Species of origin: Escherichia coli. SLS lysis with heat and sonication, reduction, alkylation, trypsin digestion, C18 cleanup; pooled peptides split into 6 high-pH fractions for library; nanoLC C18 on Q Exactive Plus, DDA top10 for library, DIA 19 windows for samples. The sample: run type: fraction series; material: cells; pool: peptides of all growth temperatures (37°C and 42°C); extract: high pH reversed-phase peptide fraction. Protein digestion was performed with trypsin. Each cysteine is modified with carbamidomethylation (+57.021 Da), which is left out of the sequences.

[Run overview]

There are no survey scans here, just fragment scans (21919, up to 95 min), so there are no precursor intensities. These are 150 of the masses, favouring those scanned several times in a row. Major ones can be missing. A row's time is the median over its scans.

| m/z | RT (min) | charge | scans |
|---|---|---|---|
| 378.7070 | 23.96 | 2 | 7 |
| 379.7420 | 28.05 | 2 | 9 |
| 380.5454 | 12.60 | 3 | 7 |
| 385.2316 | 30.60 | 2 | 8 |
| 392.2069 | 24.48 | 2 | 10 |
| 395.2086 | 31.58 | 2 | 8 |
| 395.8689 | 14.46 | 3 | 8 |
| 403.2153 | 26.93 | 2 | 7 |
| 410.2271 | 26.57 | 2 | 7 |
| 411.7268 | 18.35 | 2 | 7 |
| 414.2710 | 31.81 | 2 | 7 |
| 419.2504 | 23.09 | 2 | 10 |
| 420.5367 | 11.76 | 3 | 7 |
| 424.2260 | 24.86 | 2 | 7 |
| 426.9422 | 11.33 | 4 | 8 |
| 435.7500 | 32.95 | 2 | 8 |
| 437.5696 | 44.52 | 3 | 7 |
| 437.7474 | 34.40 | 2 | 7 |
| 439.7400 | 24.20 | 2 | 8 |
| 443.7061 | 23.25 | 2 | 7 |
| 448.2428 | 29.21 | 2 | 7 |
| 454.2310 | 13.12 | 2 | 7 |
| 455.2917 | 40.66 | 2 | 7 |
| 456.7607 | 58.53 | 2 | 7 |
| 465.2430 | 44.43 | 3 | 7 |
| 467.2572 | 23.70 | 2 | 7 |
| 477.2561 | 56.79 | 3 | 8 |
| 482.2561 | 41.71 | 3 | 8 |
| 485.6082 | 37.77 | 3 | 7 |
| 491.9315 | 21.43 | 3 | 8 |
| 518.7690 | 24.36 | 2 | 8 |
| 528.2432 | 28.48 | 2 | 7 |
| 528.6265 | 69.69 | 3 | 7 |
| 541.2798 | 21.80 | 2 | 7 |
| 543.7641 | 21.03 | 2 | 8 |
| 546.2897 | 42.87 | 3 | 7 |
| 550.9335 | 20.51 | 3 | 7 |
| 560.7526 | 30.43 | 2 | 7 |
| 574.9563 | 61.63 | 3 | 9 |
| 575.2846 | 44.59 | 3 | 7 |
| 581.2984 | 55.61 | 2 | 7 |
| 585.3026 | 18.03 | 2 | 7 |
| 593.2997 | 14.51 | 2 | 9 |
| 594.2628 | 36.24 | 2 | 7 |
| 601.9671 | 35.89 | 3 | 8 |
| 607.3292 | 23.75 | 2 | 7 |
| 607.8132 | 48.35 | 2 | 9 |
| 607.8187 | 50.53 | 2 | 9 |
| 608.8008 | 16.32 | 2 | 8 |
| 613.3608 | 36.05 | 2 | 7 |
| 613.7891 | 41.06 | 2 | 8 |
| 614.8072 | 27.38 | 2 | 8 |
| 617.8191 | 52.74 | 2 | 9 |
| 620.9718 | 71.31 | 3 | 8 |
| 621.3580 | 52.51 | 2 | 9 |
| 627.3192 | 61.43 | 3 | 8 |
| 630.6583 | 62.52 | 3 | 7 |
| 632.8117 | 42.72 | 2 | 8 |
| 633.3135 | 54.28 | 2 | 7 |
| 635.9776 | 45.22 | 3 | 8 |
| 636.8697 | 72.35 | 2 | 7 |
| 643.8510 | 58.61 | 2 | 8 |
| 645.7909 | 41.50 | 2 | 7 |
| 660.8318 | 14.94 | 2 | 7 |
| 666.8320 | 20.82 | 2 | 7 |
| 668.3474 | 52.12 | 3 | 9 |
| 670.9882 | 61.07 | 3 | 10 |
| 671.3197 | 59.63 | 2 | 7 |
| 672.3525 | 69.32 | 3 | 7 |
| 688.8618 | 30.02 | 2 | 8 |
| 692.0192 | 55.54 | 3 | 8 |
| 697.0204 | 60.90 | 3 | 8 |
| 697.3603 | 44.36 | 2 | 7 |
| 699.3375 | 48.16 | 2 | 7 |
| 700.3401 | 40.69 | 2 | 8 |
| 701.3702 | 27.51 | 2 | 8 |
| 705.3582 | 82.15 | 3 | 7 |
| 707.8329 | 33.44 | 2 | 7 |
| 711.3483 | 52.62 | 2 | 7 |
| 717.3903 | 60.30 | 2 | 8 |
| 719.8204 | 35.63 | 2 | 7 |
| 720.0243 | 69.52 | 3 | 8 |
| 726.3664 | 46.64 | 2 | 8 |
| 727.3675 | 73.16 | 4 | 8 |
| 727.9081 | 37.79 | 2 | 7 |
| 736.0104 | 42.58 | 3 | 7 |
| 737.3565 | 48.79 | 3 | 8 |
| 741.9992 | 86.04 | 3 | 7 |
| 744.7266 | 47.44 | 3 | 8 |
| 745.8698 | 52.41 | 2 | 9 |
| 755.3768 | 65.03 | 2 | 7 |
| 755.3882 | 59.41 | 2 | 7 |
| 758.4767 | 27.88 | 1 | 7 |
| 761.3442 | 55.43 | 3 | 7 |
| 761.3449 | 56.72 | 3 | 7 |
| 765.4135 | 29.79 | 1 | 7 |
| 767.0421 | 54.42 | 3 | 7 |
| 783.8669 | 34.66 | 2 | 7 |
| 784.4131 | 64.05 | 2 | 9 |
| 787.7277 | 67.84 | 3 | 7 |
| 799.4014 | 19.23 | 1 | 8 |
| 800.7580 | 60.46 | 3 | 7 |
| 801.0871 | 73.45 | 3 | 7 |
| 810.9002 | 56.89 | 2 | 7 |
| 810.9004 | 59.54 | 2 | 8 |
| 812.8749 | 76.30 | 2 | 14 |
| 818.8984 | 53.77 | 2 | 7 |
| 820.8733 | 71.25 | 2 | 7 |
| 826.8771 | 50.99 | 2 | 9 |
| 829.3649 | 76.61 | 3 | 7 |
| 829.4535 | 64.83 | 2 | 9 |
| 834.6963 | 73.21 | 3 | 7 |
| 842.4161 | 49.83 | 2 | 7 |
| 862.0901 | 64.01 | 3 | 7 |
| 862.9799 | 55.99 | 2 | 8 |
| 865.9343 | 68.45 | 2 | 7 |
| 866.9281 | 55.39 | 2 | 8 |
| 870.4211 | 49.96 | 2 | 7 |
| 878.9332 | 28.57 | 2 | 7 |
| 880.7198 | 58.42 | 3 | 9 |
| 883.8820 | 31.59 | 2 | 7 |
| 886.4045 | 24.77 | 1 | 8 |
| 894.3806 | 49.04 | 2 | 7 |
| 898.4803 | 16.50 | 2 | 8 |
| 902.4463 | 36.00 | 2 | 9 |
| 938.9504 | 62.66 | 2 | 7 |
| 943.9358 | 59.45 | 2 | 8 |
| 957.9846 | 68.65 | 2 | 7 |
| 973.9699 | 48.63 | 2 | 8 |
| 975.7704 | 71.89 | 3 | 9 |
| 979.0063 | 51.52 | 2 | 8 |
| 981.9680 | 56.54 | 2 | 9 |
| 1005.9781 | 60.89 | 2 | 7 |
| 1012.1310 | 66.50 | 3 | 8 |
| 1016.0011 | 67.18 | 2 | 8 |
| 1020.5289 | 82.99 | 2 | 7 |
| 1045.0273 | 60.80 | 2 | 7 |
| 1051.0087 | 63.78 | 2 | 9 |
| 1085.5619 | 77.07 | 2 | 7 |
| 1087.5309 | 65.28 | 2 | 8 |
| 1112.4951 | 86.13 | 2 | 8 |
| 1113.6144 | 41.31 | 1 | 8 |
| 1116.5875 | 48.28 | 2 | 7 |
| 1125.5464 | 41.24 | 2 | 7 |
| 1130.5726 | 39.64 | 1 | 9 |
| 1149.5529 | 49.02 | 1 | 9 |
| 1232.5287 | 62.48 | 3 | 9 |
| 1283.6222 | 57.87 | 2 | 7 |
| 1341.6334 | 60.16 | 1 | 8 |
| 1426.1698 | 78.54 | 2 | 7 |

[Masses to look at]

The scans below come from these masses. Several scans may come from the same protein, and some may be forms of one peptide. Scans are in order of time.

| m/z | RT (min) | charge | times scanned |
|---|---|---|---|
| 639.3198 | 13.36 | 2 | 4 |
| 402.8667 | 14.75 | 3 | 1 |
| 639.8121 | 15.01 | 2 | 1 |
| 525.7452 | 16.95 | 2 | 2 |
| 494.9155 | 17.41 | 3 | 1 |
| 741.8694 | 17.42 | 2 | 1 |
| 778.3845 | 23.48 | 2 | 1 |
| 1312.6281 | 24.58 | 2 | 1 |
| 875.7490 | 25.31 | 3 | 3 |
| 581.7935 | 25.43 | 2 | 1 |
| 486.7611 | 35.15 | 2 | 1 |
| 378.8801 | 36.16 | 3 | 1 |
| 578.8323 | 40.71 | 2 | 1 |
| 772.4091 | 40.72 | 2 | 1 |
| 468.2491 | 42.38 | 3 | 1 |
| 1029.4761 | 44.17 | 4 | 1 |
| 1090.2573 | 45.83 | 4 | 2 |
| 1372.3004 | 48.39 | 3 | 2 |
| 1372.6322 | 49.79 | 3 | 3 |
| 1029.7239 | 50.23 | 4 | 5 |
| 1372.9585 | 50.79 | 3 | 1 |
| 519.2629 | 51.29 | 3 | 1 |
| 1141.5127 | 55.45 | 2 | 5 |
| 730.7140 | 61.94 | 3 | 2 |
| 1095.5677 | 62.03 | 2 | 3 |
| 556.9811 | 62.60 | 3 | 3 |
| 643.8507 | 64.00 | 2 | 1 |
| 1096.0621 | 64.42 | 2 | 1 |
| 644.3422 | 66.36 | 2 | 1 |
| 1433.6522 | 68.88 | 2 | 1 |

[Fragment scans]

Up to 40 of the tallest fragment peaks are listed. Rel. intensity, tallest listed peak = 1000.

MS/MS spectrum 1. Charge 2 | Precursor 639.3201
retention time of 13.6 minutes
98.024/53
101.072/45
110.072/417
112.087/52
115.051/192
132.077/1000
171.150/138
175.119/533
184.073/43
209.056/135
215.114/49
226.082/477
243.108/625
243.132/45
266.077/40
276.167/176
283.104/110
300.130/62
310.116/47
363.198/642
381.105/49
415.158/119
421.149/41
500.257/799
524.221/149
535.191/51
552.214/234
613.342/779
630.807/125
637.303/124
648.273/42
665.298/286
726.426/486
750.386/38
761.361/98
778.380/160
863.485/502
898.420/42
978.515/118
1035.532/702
Ranking:
  NQGDHLLHSTR: 99%
Annotated peaks: 175.119 y1; 276.167 y2; 363.198 y3; 500.257 y4; 613.342 y5; 726.426 y6; 863.485 y7; 978.515 y8; 1035.532 y9; 243.108 b2; 300.130 b3; 415.158 b4; 552.214 b5; 665.298 b6; 778.380 b7; 226.082 b2-NH3; 283.104 b3-NH3; 535.191 b5-NH3; 648.273 b6-NH3; 761.361 b7-NH3; 898.420 b8-NH3; 215.114 a2; 524.221 a5; 637.303 a6; 750.386 a7; 630.807 precursor-NH3²⁺; 310.116 internal GDH; 101.072 immonium Q; 110.072 immonium H; 112.087 immonium R-NH3

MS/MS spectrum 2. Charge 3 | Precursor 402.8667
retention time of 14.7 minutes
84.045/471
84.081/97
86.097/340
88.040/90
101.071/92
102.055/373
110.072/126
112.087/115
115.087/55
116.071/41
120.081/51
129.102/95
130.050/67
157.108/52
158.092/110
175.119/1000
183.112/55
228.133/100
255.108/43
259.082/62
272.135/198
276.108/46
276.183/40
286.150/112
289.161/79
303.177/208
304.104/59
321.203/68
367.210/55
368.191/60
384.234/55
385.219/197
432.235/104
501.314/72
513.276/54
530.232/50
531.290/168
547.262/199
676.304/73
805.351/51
Ranking:
  RFQDEEVQR: 99%
Annotated peaks: 175.119 y1; 303.177 y2; 531.290 y4; 432.235 b3; 547.262 b4; 676.304 b5; 805.351 b6; 157.108 y1-H2O; 158.092 y1-NH3; 286.150 y2-NH3; 384.234 y3-H2O; 385.219 y3-NH3; 513.276 y4-H2O; 530.232 b4-NH3; 276.183 a2; 228.133 internal VQ; 84.045 immonium E-H2O; 88.040 immonium D; 101.071 immonium Q; 102.055 immonium E; 112.087 immonium R-NH3; 120.081 immonium F

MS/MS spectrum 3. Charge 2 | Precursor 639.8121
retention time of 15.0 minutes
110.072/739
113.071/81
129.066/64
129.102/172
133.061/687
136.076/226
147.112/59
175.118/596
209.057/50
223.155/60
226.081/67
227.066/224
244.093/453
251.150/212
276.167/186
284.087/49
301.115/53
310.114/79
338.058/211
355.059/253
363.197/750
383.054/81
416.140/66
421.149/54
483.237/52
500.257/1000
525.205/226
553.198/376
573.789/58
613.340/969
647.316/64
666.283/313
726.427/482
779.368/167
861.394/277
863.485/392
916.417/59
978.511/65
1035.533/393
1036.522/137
Against scan 1, this peptide measures about 0.98 Da heavier. Shared peaks include that scan's y2, y3, y4, y5, y6, y7, y8 and y9. Moved by the same mass: scan 1's b2 to 244.093, b3 to 301.115, b4 to 416.140, b5 to 553.198, b6 to 666.283.
Ranking:
  N(+0.98)QGDHLLHSTR: 95%
Annotated peaks: 175.118 y1; 276.167 y2; 363.197 y3; 500.257 y4; 613.340 y5; 726.427 y6; 863.485 y7; 978.511 y8; 1035.533 y9; 244.093 b2; 301.115 b3; 416.140 b4; 553.198 b5; 666.283 b6; 779.368 b7; 573.789 y10-NH3²⁺; 226.081 b2-H2O; 227.066 b2-NH3; 284.087 b3-NH3; 525.205 a5; 223.155 internal HL-CO; 251.150 internal HL; 310.114 internal GDH; 110.072 immonium H

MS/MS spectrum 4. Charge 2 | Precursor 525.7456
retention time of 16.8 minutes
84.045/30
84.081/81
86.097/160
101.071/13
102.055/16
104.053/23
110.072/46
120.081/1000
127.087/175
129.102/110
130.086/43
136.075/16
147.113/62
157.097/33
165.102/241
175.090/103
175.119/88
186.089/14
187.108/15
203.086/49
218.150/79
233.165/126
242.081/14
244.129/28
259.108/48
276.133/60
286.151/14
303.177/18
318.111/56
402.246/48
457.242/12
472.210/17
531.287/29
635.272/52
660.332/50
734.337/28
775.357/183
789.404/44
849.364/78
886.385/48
Relative to scan 2, this peptide measures about 156.10 Da lighter. The peaks in common include scan 2's y1, y2 and y4. Shifted by that mass: that scan's b3 to 276.133 (b2 here).
Ranking:
  FQDEEVQR: 99%
Annotated peaks: 175.119 y1; 303.177 y2; 402.246 y3; 531.287 y4; 660.332 y5; 775.357 y6; 276.133 b2; 286.151 y2-NH3; 886.385 y7-NH3; 259.108 b2-NH3; 84.045 immonium E-H2O; 101.071 immonium Q; 102.055 immonium E; 120.081 immonium F
Another precursor seems to contribute: AMDVYCHR [z=2] - 203.086 b2; 318.111 b3; 472.210 y3; 635.272 y4; 734.337 y5; 849.364 y6

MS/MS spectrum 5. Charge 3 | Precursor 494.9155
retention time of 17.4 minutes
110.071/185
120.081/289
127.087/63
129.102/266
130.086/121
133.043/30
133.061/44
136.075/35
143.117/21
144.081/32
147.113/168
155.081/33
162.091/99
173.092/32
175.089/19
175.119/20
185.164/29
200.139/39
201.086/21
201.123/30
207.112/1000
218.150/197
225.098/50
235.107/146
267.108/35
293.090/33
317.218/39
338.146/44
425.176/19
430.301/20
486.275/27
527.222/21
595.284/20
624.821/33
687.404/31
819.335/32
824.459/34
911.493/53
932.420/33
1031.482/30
Ranking:
  SFAEHSHEQLVAK: 99%
Annotated peaks: 147.113 y1; 218.150 y2; 317.218 y3; 430.301 y4; 687.404 y6; 824.459 y7; 911.493 y8; 624.821 y11²⁺; 235.107 b2; 527.222 b9²⁺; 129.102 y1-H2O; 130.086 y1-NH3; 200.139 y2-H2O; 201.123 y2-NH3; 207.112 a2; 173.092 internal AE-CO; 201.086 internal AE; 225.098 internal HS; 267.108 internal EH; 338.146 internal AEH; 425.176 internal AEHS; 110.071 immonium H; 120.081 immonium F

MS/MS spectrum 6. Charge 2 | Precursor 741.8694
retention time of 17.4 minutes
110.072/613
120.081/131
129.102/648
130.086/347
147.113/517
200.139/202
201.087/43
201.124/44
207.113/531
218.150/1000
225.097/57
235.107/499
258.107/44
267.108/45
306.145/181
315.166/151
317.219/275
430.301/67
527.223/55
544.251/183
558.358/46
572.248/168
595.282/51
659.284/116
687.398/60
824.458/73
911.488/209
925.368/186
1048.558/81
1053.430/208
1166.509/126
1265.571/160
Same neutral mass as scan 5, at another charge and at about the same time. Shared peaks include that scan's b9²⁺, y1, y2, y3, y4, y6, y7 and y8.
Ranking:
  SFAEHSHEQLVAK: 99%
Annotated peaks: 147.113 y1; 218.150 y2; 317.219 y3; 430.301 y4; 558.358 y5; 687.398 y6; 824.458 y7; 911.488 y8; 1048.558 y9; 235.107 b2; 306.145 b3; 572.248 b5; 659.284 b6; 925.368 b8; 1053.430 b9; 527.223 b9²⁺; 1166.509 b10; 1265.571 b11; 129.102 y1-H2O; 130.086 y1-NH3; 200.139 y2-H2O; 201.124 y2-NH3; 207.113 a2; 544.251 a5; 201.087 internal AE; 225.097 internal HS; 258.107 internal EQ; 267.108 internal EH; 110.072 immonium H; 120.081 immonium F

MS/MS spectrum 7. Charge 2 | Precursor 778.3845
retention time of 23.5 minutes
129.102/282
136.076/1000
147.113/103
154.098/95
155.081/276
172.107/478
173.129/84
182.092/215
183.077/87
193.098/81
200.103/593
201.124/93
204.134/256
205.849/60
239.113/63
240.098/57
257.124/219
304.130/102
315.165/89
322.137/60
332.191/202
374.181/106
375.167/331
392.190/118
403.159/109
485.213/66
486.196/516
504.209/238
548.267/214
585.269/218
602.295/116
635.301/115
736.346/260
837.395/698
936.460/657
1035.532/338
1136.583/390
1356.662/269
Ranking:
  QAGYTVVTTSSEQGK: 99%
Annotated peaks: 147.113 y1; 204.134 y2; 332.191 y3; 548.267 y5; 635.301 y6; 736.346 y7; 837.395 y8; 936.460 y9; 1035.532 y10; 1136.583 y11; 1356.662 y13; 200.103 b2; 257.124 b3; 129.102 y1-H2O; 315.165 y3-NH3; 182.092 b2-H2O; 183.077 b2-NH3; 239.113 b3-H2O; 240.098 b3-NH3; 403.159 b4-NH3; 504.209 b5-NH3; 602.295 b6-H2O; 172.107 a2; 173.129 internal TV-CO; 201.124 internal TV; 136.076 immonium Y

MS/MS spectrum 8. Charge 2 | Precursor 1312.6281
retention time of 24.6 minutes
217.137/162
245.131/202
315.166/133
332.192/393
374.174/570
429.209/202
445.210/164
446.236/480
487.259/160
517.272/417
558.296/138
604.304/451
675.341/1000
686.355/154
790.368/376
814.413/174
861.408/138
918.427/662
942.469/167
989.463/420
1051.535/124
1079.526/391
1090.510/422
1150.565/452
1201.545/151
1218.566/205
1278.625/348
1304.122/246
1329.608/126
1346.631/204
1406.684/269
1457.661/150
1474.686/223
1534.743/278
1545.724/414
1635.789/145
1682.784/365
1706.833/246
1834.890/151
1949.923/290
Ranking:
  LMEIAQQQHAQQQTAGADASANNAK: 99%
Annotated peaks: 332.192 y3; 446.236 y4; 517.272 y5; 604.304 y6; 675.341 y7; 790.368 y8; 861.408 y9; 918.427 y10; 989.463 y11; 1090.510 y12; 1218.566 y13; 1346.631 y14; 1474.686 y15; 1545.724 y16; 1682.784 y17; 245.131 b2; 374.174 b3; 487.259 b4; 558.296 b5; 686.355 b6; 814.413 b7; 942.469 b8; 1079.526 b9; 1150.565 b10; 1278.625 b11; 1406.684 b12; 1534.743 b13; 1635.789 b14; 1706.833 b15; 1834.890 b17; 1949.923 b18; 315.166 y3-NH3; 429.209 y4-NH3; 1201.545 y13-NH3; 1329.608 y14-NH3; 1457.661 y15-NH3; 217.137 a2; 1051.535 a9; 1304.122 precursor-NH3²⁺; 445.210 internal MEIA

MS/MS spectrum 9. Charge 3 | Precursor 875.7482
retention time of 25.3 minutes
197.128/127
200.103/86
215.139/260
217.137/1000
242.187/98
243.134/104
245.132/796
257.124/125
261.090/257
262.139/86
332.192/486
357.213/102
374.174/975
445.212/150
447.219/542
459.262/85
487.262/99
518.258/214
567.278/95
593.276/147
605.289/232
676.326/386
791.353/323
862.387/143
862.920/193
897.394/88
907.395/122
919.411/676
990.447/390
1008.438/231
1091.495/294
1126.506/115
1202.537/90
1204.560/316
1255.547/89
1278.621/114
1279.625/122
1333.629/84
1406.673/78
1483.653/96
Compared with scan 8, this peptide measures about 0.98 Da heavier. The peaks in common include scan 8's b2, b3, b4, b11, b12 and y3. Moved by the same mass: that scan's y4 to 447.219, y5 to 518.258, y6 to 605.289, y7 to 676.326, y8 to 791.353.
Ranking:
  LMEIAQQQHAQQQTAGADASAN(+0.98)NAK: 95%
Annotated peaks: 332.192 y3; 447.219 y4; 518.258 y5; 605.289 y6; 676.326 y7; 791.353 y8; 862.387 y9; 919.411 y10; 990.447 y11; 1091.495 y12; 245.132 b2; 374.174 b3; 487.262 b4; 1278.621 b11; 1406.673 b12; 1202.537 y13-NH3; 567.278 b10-NH3²⁺; 217.137 a2; 459.262 a4; 200.103 internal AQ; 215.139 internal EI-CO; 243.134 internal EI; 257.124 internal QQ; 261.090 internal ME; 445.212 internal MEIA; 1279.625 b11 M+1

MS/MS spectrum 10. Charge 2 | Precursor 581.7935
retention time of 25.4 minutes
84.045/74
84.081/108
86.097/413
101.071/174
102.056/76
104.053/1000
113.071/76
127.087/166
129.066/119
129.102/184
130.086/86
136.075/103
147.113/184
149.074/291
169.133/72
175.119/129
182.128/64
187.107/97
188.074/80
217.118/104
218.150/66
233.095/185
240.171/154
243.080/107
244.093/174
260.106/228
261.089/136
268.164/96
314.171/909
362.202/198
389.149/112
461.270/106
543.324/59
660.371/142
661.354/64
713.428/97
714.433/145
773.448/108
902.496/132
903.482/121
Ranking:
  MQELAQVSQK as its M+1 isotope: 50%
  MQ(+0.98)ELAQVSQK: 25%
  MQELAQ(+0.98)VSQK: 15%
Annotated peaks (best match): 147.113 y1; 362.202 y3; 461.270 y4; 660.371 y6; 773.448 y7; 902.496 y8; 260.106 b2; 389.149 b3; 129.102 y1-H2O; 130.086 y1-NH3; 243.080 b2-NH3; 187.107 internal VS; 314.171 internal ELA; 84.045 immonium E-H2O; 84.081 immonium K-NH3; 86.097 immonium L/I; 101.071 immonium Q; 102.056 immonium E; 104.053 immonium M

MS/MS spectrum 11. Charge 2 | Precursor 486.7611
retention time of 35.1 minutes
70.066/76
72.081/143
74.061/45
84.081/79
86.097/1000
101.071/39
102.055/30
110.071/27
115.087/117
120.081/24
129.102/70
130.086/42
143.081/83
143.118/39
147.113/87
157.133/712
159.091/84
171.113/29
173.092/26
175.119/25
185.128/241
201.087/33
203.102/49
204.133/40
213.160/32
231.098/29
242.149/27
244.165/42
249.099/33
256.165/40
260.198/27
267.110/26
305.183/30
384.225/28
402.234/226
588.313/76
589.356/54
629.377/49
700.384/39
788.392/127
Ranking:
  AIAEWPTGK: 99%
Annotated peaks: 147.113 y1; 204.133 y2; 305.183 y3; 402.234 y4; 588.313 y5; 788.392 y7; 185.128 b2; 256.165 b3; 129.102 y1-H2O; 130.086 y1-NH3; 384.225 y4-H2O; 157.133 a2; 173.092 internal AE-CO; 201.087 internal AE; 70.066 immonium P; 74.061 immonium T; 84.081 immonium K-NH3; 86.097 immonium L/I; 102.055 immonium E; 159.091 immonium W

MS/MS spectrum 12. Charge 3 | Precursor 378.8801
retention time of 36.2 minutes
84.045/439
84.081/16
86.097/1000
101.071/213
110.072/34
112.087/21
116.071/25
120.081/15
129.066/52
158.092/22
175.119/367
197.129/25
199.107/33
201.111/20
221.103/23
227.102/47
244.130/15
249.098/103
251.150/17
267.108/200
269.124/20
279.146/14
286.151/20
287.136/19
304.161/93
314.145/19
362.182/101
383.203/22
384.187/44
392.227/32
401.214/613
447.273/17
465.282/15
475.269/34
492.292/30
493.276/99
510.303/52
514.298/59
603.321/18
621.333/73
Ranking:
  EHLLQLPER: 99%
Annotated peaks: 175.119 y1; 304.161 y2; 401.214 y3; 201.111 y3²⁺; 514.298 y4; 267.108 b2; 493.276 b4; 621.333 b5; 158.092 y1-NH3; 286.151 y2-H2O; 287.136 y2-NH3; 383.203 y3-H2O; 384.187 y3-NH3; 249.098 b2-H2O; 362.182 b3-H2O; 475.269 b4-H2O; 603.321 b5-H2O; 465.282 a4; 199.107 internal PE-CO; 227.102 internal PE; 251.150 internal HL; 492.292 internal HLLQ; 84.045 immonium E-H2O; 86.097 immonium L/I; 101.071 immonium Q; 110.072 immonium H; 112.087 immonium R-NH3

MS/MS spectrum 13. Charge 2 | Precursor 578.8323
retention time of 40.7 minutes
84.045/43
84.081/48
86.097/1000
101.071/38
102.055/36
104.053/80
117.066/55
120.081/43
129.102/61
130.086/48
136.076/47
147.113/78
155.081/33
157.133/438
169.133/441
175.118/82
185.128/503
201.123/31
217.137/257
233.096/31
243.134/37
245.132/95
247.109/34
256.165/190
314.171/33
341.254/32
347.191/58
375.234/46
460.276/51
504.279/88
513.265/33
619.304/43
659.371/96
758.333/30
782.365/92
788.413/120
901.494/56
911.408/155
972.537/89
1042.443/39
Ranking:
  LAALEAQLAEK: 99%
Annotated peaks: 147.113 y1; 347.191 y3; 460.276 y4; 659.371 y6; 788.413 y7; 901.494 y8; 972.537 y9; 185.128 b2; 256.165 b3; 129.102 y1-H2O; 130.086 y1-NH3; 157.133 a2; 243.134 internal LE; 314.171 internal ALE; 84.045 immonium E-H2O; 84.081 immonium K-NH3; 86.097 immonium L/I; 101.071 immonium Q; 102.055 immonium E

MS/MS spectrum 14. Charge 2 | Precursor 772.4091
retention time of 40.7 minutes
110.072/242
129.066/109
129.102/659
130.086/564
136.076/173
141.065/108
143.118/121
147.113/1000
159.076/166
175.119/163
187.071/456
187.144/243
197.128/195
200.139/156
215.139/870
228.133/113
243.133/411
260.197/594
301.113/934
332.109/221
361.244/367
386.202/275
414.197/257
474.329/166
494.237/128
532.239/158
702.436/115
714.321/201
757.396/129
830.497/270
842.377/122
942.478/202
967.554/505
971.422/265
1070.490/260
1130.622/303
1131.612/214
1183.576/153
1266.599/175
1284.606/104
Ranking:
  GENLYHQEVLTLK: 99%
Annotated peaks: 147.113 y1; 260.197 y2; 361.244 y3; 474.329 y4; 702.436 y6; 830.497 y7; 967.554 y8; 1130.622 y9; 187.071 b2; 301.113 b3; 414.197 b4; 714.321 b6; 842.377 b7; 971.422 b8; 1070.490 b9; 1183.576 b10; 129.102 y1-H2O; 130.086 y1-NH3; 1266.599 b11-H2O; 159.076 a2; 386.202 a4; 187.144 internal LT-CO; 197.128 internal LT-H2O; 200.139 internal NL-CO; 215.139 internal LT; 228.133 internal NL; 494.237 internal HQEV; 110.072 immonium H; 136.076 immonium Y

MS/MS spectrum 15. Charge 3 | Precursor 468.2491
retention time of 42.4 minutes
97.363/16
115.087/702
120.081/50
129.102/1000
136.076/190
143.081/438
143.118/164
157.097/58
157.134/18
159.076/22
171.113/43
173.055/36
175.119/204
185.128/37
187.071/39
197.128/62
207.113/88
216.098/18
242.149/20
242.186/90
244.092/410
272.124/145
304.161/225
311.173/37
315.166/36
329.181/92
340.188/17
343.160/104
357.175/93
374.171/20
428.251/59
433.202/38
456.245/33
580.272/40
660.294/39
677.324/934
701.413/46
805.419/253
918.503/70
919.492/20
Ranking:
  AAVGDALKPFEER: 99%
Annotated peaks: 175.119 y1; 304.161 y2; 433.202 y3; 580.272 y4; 677.324 y5; 805.419 y6; 918.503 y7; 143.081 b2; 242.149 b3; 660.294 y5-NH3; 115.087 a2; 129.102 internal VG-CO; 143.118 internal AV-CO; 157.097 internal VG; 157.134 internal AL-CO; 159.076 internal DA-CO; 171.113 internal AV; 173.055 internal GD; 185.128 internal AL; 187.071 internal DA; 242.186 internal LK; 244.092 internal GDA; 272.124 internal VGD; 343.160 internal AVGD; 357.175 internal GDAL; 374.171 internal PFE; 428.251 internal DALK; 120.081 immonium F

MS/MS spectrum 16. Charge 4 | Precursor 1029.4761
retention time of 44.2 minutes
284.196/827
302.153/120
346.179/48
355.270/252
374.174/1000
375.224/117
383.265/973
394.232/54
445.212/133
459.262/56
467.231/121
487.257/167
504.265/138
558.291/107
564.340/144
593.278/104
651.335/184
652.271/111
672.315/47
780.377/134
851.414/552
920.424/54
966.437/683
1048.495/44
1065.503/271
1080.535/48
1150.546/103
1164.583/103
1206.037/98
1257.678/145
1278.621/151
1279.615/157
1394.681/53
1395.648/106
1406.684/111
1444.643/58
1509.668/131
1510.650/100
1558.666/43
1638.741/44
Against scan 8, this peptide measures about 1490.63 Da heavier. Recurring here: that scan's b3, b4, b5, b10, b11 and b12.
Ranking:
  LMEIAQQQHAQQQTAGADASANNAKDDDVVDAEFEEVK: 90%
Annotated peaks: 375.224 y3; 504.265 y4; 651.335 y5; 780.377 y6; 851.414 y7; 966.437 y8; 1065.503 y9; 1164.583 y10; 1279.615 y11; 1509.668 y13; 374.174 b3; 487.257 b4; 558.291 b5; 1150.546 b10; 1278.621 b11; 1406.684 b12; 1048.495 y9-NH3; 346.179 a3; 459.262 a4; 445.212 internal MEIA

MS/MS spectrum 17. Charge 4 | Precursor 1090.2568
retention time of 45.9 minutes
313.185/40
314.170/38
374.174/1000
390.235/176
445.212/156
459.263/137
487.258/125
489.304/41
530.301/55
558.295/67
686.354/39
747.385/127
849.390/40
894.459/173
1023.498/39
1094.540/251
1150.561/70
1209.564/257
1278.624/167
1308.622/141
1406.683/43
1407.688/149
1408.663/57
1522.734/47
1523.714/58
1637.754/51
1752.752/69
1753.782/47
Relative to scan 16, this peptide measures about 243.12 Da heavier. Shared peaks include that scan's b3, b4, b5, b10, b11 and b12. Moved by the same mass: scan 16's y4 to 747.385 (y6 here), y5 to 894.459 (y7 here), y6 to 1023.498 (y8 here), y7 to 1094.540 (y9 here), y8 to 1209.564 (y10 here).
Ranking:
  LMEIAQQQHAQQQTAGADASANNAKDDDVVDAEFEEVKDK: 90%
Annotated peaks: 390.235 y3; 489.304 y4; 747.385 y6; 894.459 y7; 1023.498 y8; 1094.540 y9; 1209.564 y10; 1308.622 y11; 1407.688 y12; 1522.734 y13; 1637.754 y14; 374.174 b3; 487.258 b4; 558.295 b5; 686.354 b6; 1150.561 b10; 1278.624 b11; 1406.683 b12; 459.263 a4; 530.301 a5; 313.185 internal IAQ; 314.170 internal EIA; 445.212 internal MEIA

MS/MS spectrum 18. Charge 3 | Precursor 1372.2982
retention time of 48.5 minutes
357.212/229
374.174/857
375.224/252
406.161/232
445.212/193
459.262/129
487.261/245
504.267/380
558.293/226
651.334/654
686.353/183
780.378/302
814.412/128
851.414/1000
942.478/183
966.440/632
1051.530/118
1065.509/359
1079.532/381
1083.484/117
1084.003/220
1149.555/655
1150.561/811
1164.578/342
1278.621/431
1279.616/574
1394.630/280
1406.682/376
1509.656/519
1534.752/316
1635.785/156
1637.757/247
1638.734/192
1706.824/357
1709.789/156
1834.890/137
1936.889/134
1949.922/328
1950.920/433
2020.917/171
Same neutral mass as scan 16, in a different charge state, but 4 min later. Shared peaks include scan 16's y5, y6, y7, y8, y9, y10, y11 and y13.
Ranking:
  LMEIAQQQHAQQQTAGADASANNAKDDDVVDAEFEEVK: 99%
Annotated peaks: 375.224 y3; 504.267 y4; 651.334 y5; 780.378 y6; 851.414 y7; 966.440 y8; 1065.509 y9; 1164.578 y10; 1279.616 y11; 1394.630 y12; 1509.656 y13; 1637.757 y14; 1936.889 y17; 1083.484 y20²⁺; 374.174 b3; 487.261 b4; 558.293 b5; 686.353 b6; 814.412 b7; 942.478 b8; 1079.532 b9; 1150.561 b10; 1278.621 b11; 1406.682 b12; 1534.752 b13; 1635.785 b14; 1706.824 b15; 1834.890 b17; 1949.922 b18; 357.212 y3-H2O; 459.262 a4; 1051.530 a9; 406.161 internal EFE; 445.212 internal MEIA; 1950.920 b18 M+1

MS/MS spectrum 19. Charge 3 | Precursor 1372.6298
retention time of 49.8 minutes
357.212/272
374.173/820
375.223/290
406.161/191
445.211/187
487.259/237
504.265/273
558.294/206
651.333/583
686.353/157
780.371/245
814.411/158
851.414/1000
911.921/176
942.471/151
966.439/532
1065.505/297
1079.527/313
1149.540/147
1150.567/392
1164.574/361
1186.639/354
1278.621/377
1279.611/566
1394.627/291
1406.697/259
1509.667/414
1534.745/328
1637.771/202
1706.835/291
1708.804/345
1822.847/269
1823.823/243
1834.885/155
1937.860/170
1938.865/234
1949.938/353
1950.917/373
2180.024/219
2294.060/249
Relative to scan 16, this peptide measures about 0.99 Da heavier. The peaks in common include scan 16's y5, y6, y7, y8, y9, y10, y11 and y13.
Ranking:
  LMEIAQQQHAQQQTAGADASAN(+0.98)NAKDDDVVDAEFEEVK: 85%
  LMEIAQQQHAQQQTAGADASANN(+0.98)AKDDDVVDAEFEEVK: 10%
The peaks do not settle the modification site.
Annotated peaks (best match): 375.223 y3; 504.265 y4; 651.333 y5; 780.371 y6; 851.414 y7; 966.439 y8; 1065.505 y9; 1164.574 y10; 1279.611 y11; 1394.627 y12; 1509.667 y13; 1637.771 y14; 1708.804 y15; 1822.847 y16; 911.921 y16²⁺; 1937.860 y17; 374.173 b3; 487.259 b4; 558.294 b5; 686.353 b6; 814.411 b7; 942.471 b8; 1079.527 b9; 1150.567 b10; 1278.621 b11; 1406.697 b12; 1534.745 b13; 1706.835 b15; 1834.885 b17; 1949.938 b18; 2294.060 b22; 357.212 y3-H2O; 406.161 internal EFE; 445.211 internal MEIA; 1938.865 y17 M+1

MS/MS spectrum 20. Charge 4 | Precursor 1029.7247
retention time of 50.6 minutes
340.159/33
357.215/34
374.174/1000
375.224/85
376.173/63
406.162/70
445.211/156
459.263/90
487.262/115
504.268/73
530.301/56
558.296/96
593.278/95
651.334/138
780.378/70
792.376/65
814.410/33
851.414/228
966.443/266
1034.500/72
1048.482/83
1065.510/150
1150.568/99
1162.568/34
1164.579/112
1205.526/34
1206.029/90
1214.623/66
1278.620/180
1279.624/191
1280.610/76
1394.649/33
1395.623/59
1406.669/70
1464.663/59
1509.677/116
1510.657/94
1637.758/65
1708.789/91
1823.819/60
The same neutral mass as scan 19, at another charge. A modification may sit on another residue here, which would move the fragments between the two sites. The peaks in common include that scan's y7, y8, y9, y10, y12, y13, y14 and y15.
Ranking:
  LMEIAQQQHAQQQTAGADASANN(+0.98)AKDDDVVDAEFEEVK: 75%
  LMEIAQQQHAQQQTAGADASAN(+0.98)NAKDDDVVDAEFEEVK: 15%
The peaks do not settle the modification site.
Annotated peaks (best match): 375.224 y3; 504.268 y4; 651.334 y5; 780.378 y6; 851.414 y7; 966.443 y8; 1065.510 y9; 1164.579 y10; 1394.649 y12; 1509.677 y13; 1637.758 y14; 1708.789 y15; 1823.819 y16; 1048.482 y19²⁺; 1205.526 y23²⁺; 374.174 b3; 487.262 b4; 558.296 b5; 814.410 b7; 1150.568 b10; 1278.620 b11; 1406.669 b12; 357.215 y3-H2O; 1510.657 y29-NH3²⁺; 459.263 a4; 530.301 a5; 406.162 internal EFE; 445.211 internal MEIA; 1206.029 y23²⁺ M+1; 1279.624 b11 M+1

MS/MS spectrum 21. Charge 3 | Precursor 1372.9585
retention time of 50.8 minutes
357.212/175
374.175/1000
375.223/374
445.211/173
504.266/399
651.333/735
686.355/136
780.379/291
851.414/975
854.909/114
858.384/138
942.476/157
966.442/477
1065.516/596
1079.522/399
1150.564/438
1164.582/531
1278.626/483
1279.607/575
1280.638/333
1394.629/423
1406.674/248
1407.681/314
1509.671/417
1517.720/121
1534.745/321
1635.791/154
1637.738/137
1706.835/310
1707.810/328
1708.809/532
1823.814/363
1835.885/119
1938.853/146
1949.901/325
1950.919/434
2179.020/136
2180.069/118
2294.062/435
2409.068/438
Compared with scan 19, the neutral mass is about 0.99 Da heavier. Shared peaks include scan 19's y8, y9, y10, y11, y12, y13, y14 and y15. Moved by the same mass: scan 19's y16 to 1823.814, y17 to 1938.853.
Ranking:
  LMEIAQQQHAQQQTAGADASAN(+0.98)N(+0.98)AKDDDVVDAEFEEVK: 75%
  LMEIAQQQHAQQQTAGADASANN(+0.98)AKDDDVVDAEFEEVK as its M+1 isotope: 10%
Either deamidation, or the instrument picked a heavier isotope.
Annotated peaks (best match): 375.223 y3; 504.266 y4; 651.333 y5; 780.379 y6; 851.414 y7; 966.442 y8; 1065.516 y9; 1164.582 y10; 1279.607 y11; 1394.629 y12; 1509.671 y13; 1637.738 y14; 1708.809 y15; 854.909 y15²⁺; 1823.814 y16; 1938.853 y17; 374.175 b3; 686.355 b6; 942.476 b8; 1079.522 b9; 1150.564 b10; 1278.626 b11; 1406.674 b12; 1534.745 b13; 1635.791 b14; 1706.835 b15; 1949.901 b18; 2179.020 b21; 2294.062 b22; 2409.068 b23; 357.212 y3-H2O; 1517.720 b13-NH3; 445.211 internal MEIA; 1407.681 b12 M+1; 1950.919 b18 M+1

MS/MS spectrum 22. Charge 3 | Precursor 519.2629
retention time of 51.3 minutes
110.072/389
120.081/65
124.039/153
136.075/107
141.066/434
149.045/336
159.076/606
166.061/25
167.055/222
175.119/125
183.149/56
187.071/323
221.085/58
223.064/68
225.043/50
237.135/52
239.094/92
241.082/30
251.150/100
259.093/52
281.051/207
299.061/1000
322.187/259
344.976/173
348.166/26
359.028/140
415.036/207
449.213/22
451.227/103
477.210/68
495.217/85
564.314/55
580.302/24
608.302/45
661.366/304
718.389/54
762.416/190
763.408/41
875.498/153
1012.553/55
Ranking:
  GEEEVHLTPIEFR: 99%
Annotated peaks: 175.119 y1; 322.187 y2; 451.227 y3; 564.314 y4; 661.366 y5; 762.416 y6; 875.498 y7; 1012.553 y8; 187.071 b2; 159.076 a2; 237.135 internal VH; 241.082 internal EE-H2O; 251.150 internal HL; 259.093 internal EE; 495.217 internal EEVH; 110.072 immonium H; 120.081 immonium F

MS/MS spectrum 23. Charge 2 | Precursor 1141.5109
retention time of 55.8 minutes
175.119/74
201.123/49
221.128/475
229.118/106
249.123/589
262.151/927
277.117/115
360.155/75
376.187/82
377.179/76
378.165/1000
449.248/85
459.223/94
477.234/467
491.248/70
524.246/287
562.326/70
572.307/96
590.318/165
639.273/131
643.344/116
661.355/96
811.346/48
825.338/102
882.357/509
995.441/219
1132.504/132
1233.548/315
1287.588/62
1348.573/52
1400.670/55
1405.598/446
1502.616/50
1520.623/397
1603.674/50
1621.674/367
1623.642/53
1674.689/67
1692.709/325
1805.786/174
Ranking:
  TFEVLATN(+0.98)GDTHLGGEDFDSR: 99%
Annotated peaks: 175.119 y1; 262.151 y2; 377.179 y3; 524.246 y4; 639.273 y5; 825.338 y7; 882.357 y8; 995.441 y9; 1132.504 y10; 1233.548 y11; 1348.573 y12; 1405.598 y13; 1520.623 y14; 1621.674 y15; 811.346 y15²⁺; 1692.709 y16; 1805.786 y17; 249.123 b2; 378.165 b3; 477.234 b4; 590.318 b5; 661.355 b6; 1287.588 b12; 1400.670 b13; 1502.616 y14-H2O; 1603.674 y15-H2O; 1674.689 y16-H2O; 360.155 b3-H2O; 459.223 b4-H2O; 572.307 b5-H2O; 643.344 b6-H2O; 221.128 a2; 562.326 a5; 201.123 internal EV-CO; 229.118 internal EV; 277.117 internal FE; 376.187 internal FEV

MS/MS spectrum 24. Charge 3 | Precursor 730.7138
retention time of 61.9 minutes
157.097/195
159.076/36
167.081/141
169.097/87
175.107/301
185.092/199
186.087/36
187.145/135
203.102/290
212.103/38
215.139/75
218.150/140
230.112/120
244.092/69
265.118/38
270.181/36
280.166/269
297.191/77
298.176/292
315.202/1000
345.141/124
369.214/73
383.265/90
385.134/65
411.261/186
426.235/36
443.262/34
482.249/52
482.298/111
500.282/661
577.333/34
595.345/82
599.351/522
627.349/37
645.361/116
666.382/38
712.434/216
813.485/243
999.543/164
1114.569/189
Ranking:
  TTPSIIAYTQDGETLVGQPAK: 99%
Annotated peaks: 218.150 y2; 315.202 y3; 443.262 y4; 500.282 y5; 599.351 y6; 712.434 y7; 813.485 y8; 999.543 y10; 1114.569 y11; 203.102 b2; 297.191 y3-H2O; 298.176 y3-NH3; 426.235 y4-NH3; 185.092 b2-H2O; 595.345 b6-H2O; 666.382 b7-H2O; 175.107 a2; 157.097 internal VG; 169.097 internal PA; 186.087 internal GQ; 187.145 internal TL-CO; 212.103 internal TQ-H2O; 215.139 internal TL; 230.112 internal TQ; 244.092 internal QD; 265.118 internal YT; 270.181 internal LVG; 345.141 internal TQD; 411.261 internal PSII; 482.298 internal PSIIA; 645.361 internal PSIIAY

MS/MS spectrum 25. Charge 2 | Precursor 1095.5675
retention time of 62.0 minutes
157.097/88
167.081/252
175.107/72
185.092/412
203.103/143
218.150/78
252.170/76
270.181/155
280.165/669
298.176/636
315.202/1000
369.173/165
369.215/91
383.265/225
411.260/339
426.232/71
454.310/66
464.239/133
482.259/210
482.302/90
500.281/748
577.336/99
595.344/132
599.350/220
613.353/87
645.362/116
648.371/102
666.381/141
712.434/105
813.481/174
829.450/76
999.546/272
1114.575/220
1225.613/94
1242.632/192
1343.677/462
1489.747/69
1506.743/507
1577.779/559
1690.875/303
The same neutral mass as scan 24, in a different charge state and at about the same time. Recurring here: that scan's b2, y2, y3, y6, y7, y8, y10 and y11.
Ranking:
  TTPSIIAYTQDGETLVGQPAK: 99%
Annotated peaks: 218.150 y2; 315.202 y3; 599.350 y6; 712.434 y7; 813.481 y8; 999.546 y10; 1114.575 y11; 1242.632 y12; 1343.677 y13; 1506.743 y14; 1577.779 y15; 203.103 b2; 613.353 b6; 298.176 y3-NH3; 426.232 y4-NH3; 1225.613 y12-NH3; 185.092 b2-H2O; 369.173 b4-H2O; 482.259 b5-H2O; 595.344 b6-H2O; 666.381 b7-H2O; 829.450 b8-H2O; 175.107 a2; 157.097 internal VG; 270.181 internal LVG; 411.260 internal PSII; 645.362 internal PSIIAY

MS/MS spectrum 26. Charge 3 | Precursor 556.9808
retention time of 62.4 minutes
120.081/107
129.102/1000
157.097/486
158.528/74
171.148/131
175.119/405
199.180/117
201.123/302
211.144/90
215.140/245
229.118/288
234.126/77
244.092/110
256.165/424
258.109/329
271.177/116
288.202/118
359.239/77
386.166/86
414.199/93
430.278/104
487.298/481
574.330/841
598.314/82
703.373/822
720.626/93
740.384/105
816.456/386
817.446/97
Ranking:
  GVVVQDAALLESGAAIR: 99%
Annotated peaks: 175.119 y1; 288.202 y2; 359.239 y3; 430.278 y4; 487.298 y5; 574.330 y6; 703.373 y7; 816.456 y8; 157.097 b2; 256.165 b3; 598.314 b6; 271.177 y2-NH3; 129.102 a2; 244.092 internal QD; 258.109 internal DAA; 386.166 internal QDAA; 414.199 internal VQDA

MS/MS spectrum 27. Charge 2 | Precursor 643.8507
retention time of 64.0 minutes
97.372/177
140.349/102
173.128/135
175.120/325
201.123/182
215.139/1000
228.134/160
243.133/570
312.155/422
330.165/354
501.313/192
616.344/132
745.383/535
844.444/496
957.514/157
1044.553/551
Ranking:
  LESLVEDLVNR: 99%
Annotated peaks: 175.120 y1; 501.313 y4; 616.344 y5; 745.383 y6; 844.444 y7; 1044.553 y9; 243.133 b2; 330.165 b3; 312.155 b3-H2O; 215.139 a2; 173.128 internal SL-CO; 201.123 internal SL

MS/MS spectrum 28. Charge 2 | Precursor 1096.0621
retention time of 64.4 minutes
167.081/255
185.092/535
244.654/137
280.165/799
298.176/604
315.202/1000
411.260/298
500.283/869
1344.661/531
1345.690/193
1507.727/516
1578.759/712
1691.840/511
Against scan 25, this peptide measures about 0.99 Da heavier. Recurring here: scan 25's y3. Moved by the same mass: scan 25's y13 to 1344.661, y14 to 1507.727, y15 to 1578.759.
Ranking:
  TTPSIIAYTQ(+0.98)DGETLVGQPAK: 80%
Annotated peaks: 315.202 y3; 500.283 y5; 1344.661 y13; 1507.727 y14; 1578.759 y15; 1691.840 b16; 298.176 y3-NH3; 185.092 b2-H2O; 411.260 internal PSII

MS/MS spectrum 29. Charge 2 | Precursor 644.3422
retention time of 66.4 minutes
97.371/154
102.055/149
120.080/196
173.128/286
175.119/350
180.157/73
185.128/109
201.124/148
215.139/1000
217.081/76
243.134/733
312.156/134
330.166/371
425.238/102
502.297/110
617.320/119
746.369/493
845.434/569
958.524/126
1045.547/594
Against scan 27, the neutral mass is about 0.98 Da heavier. Recurring here: scan 27's b2, b3 and y1. Shifted by that mass: scan 27's y4 to 502.297, y5 to 617.320, y6 to 746.369, y7 to 845.434, y9 to 1045.547.
Ranking:
  LESLVEDLVN(+0.98)R: 95%
Annotated peaks: 175.119 y1; 502.297 y4; 617.320 y5; 746.369 y6; 845.434 y7; 958.524 y8; 1045.547 y9; 243.134 b2; 330.166 b3; 312.156 b3-H2O; 425.238 b4-H2O; 215.139 a2; 173.128 internal SL-CO; 201.124 internal SL; 217.081 internal ES; 102.055 immonium E

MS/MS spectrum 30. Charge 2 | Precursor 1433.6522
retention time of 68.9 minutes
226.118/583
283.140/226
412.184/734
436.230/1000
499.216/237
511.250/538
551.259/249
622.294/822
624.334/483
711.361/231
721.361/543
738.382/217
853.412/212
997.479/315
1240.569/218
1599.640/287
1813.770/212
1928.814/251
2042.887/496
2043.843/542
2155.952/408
Ranking:
  ISPQGEVINDTLEDDQDFEVADFNR: 90%
Annotated peaks: 436.230 y3; 551.259 y4; 622.294 y5; 721.361 y6; 997.479 y8; 1240.569 y10; 1599.640 y13; 1813.770 y15; 1928.814 y16; 2042.887 y17; 2155.952 y18; 711.361 b7; 226.118 internal PQ; 283.140 internal PQG; 412.184 internal PQGE; 511.250 internal PQGEV; 624.334 internal PQGEVI

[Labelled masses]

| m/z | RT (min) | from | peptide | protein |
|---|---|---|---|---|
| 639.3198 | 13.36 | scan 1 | NQGDHLLHSTR | dnaK |
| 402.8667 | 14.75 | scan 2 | RFQDEEVQR | dnaK |
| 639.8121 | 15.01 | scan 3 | N(+0.98)QGDHLLHSTR | dnaK |
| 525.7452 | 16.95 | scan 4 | FQDEEVQR | dnaK |
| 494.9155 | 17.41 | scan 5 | SFAEHSHEQLVAK | hsdR |
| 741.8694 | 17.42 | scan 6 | SFAEHSHEQLVAK | hsdR |
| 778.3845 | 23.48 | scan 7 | QAGYTVVTTSSEQGK | yfiF |
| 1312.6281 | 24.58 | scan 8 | LMEIAQQQHAQQQTAGADASANNAK | dnaK |
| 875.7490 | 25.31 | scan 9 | LMEIAQQQHAQQQTAGADASAN(+0.98)NAK | dnaK |
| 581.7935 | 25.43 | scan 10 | MQELAQVSQK as its M+1 isotope (modification uncertain) | dnaK |
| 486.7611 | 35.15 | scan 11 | AIAEWPTGK | hsdR |
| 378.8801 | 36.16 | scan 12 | EHLLQLPER | selB |
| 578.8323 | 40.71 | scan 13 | LAALEAQLAEK | hsdR |
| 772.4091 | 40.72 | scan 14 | GENLYHQEVLTLK | hsdR |
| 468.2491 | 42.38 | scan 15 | AAVGDALKPFEER | hsdR |
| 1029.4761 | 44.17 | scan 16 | LMEIAQQQHAQQQTAGADASANNAKDDDVVDAEFEEVK | dnaK |
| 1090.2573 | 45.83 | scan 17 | LMEIAQQQHAQQQTAGADASANNAKDDDVVDAEFEEVKDK | dnaK |
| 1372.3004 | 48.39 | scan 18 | LMEIAQQQHAQQQTAGADASANNAKDDDVVDAEFEEVK | dnaK |
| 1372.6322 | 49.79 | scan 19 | LMEIAQQQHAQQQTAGADASAN(+0.98)NAKDDDVVDAEFEEVK (site uncertain) | dnaK |
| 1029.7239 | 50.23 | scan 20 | LMEIAQQQHAQQQTAGADASANN(+0.98)AKDDDVVDAEFEEVK (site uncertain) | dnaK |
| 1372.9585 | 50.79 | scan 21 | LMEIAQQQHAQQQTAGADASAN(+0.98)N(+0.98)AKDDDVVDAEFEEVK (uncertain) | dnaK, if the peptide is right |
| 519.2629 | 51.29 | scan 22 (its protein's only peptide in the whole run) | GEEEVHLTPIEFR | kdpE (rests on one peptide) |
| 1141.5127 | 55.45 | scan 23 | TFEVLATN(+0.98)GDTHLGGEDFDSR | dnaK |
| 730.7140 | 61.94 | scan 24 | TTPSIIAYTQDGETLVGQPAK | dnaK |
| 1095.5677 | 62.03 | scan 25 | TTPSIIAYTQDGETLVGQPAK | dnaK |
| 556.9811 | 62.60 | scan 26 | GVVVQDAALLESGAAIR | yfiF |
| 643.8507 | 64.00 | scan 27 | LESLVEDLVNR | dnaK |
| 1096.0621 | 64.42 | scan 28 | TTPSIIAYTQ(+0.98)DGETLVGQPAK (uncertain) | dnaK, if the peptide is right |
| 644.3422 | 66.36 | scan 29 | LESLVEDLVN(+0.98)R | dnaK |
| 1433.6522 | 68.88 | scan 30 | ISPQGEVINDTLEDDQDFEVADFNR | hsdR |

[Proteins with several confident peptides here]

- Scans 1, 2, 3, 4, 8, 9, 10, 16, 17, 18, 19, 20, 23, 24, 25, 27 and 29: 10 peptides of Chaperone protein DnaK (dnaK, P0A6Z0). These scans cover residues 35-55, 76-84, 215-235, 305-315, 537-547 and 588-637 of its 638 residues. Scans 21 and 28 may belong here too.
- Scans 5, 6, 11, 13, 14, 15 and 30: 6 peptides of Type I restriction enzyme EcoKI endonuclease subunit (hsdR, P08956). These scans cover residues 139-151, 200-210, 280-288, 676-700, 890-902 and 1080-1092 of its 1170 residues.
- Scans 7 and 26: 2 peptides of Uncharacterized tRNA/rRNA methyltransferase YfiF (yfiF, P0AGJ6). These scans cover residues 225-241 and 267-281 of its 345 residues.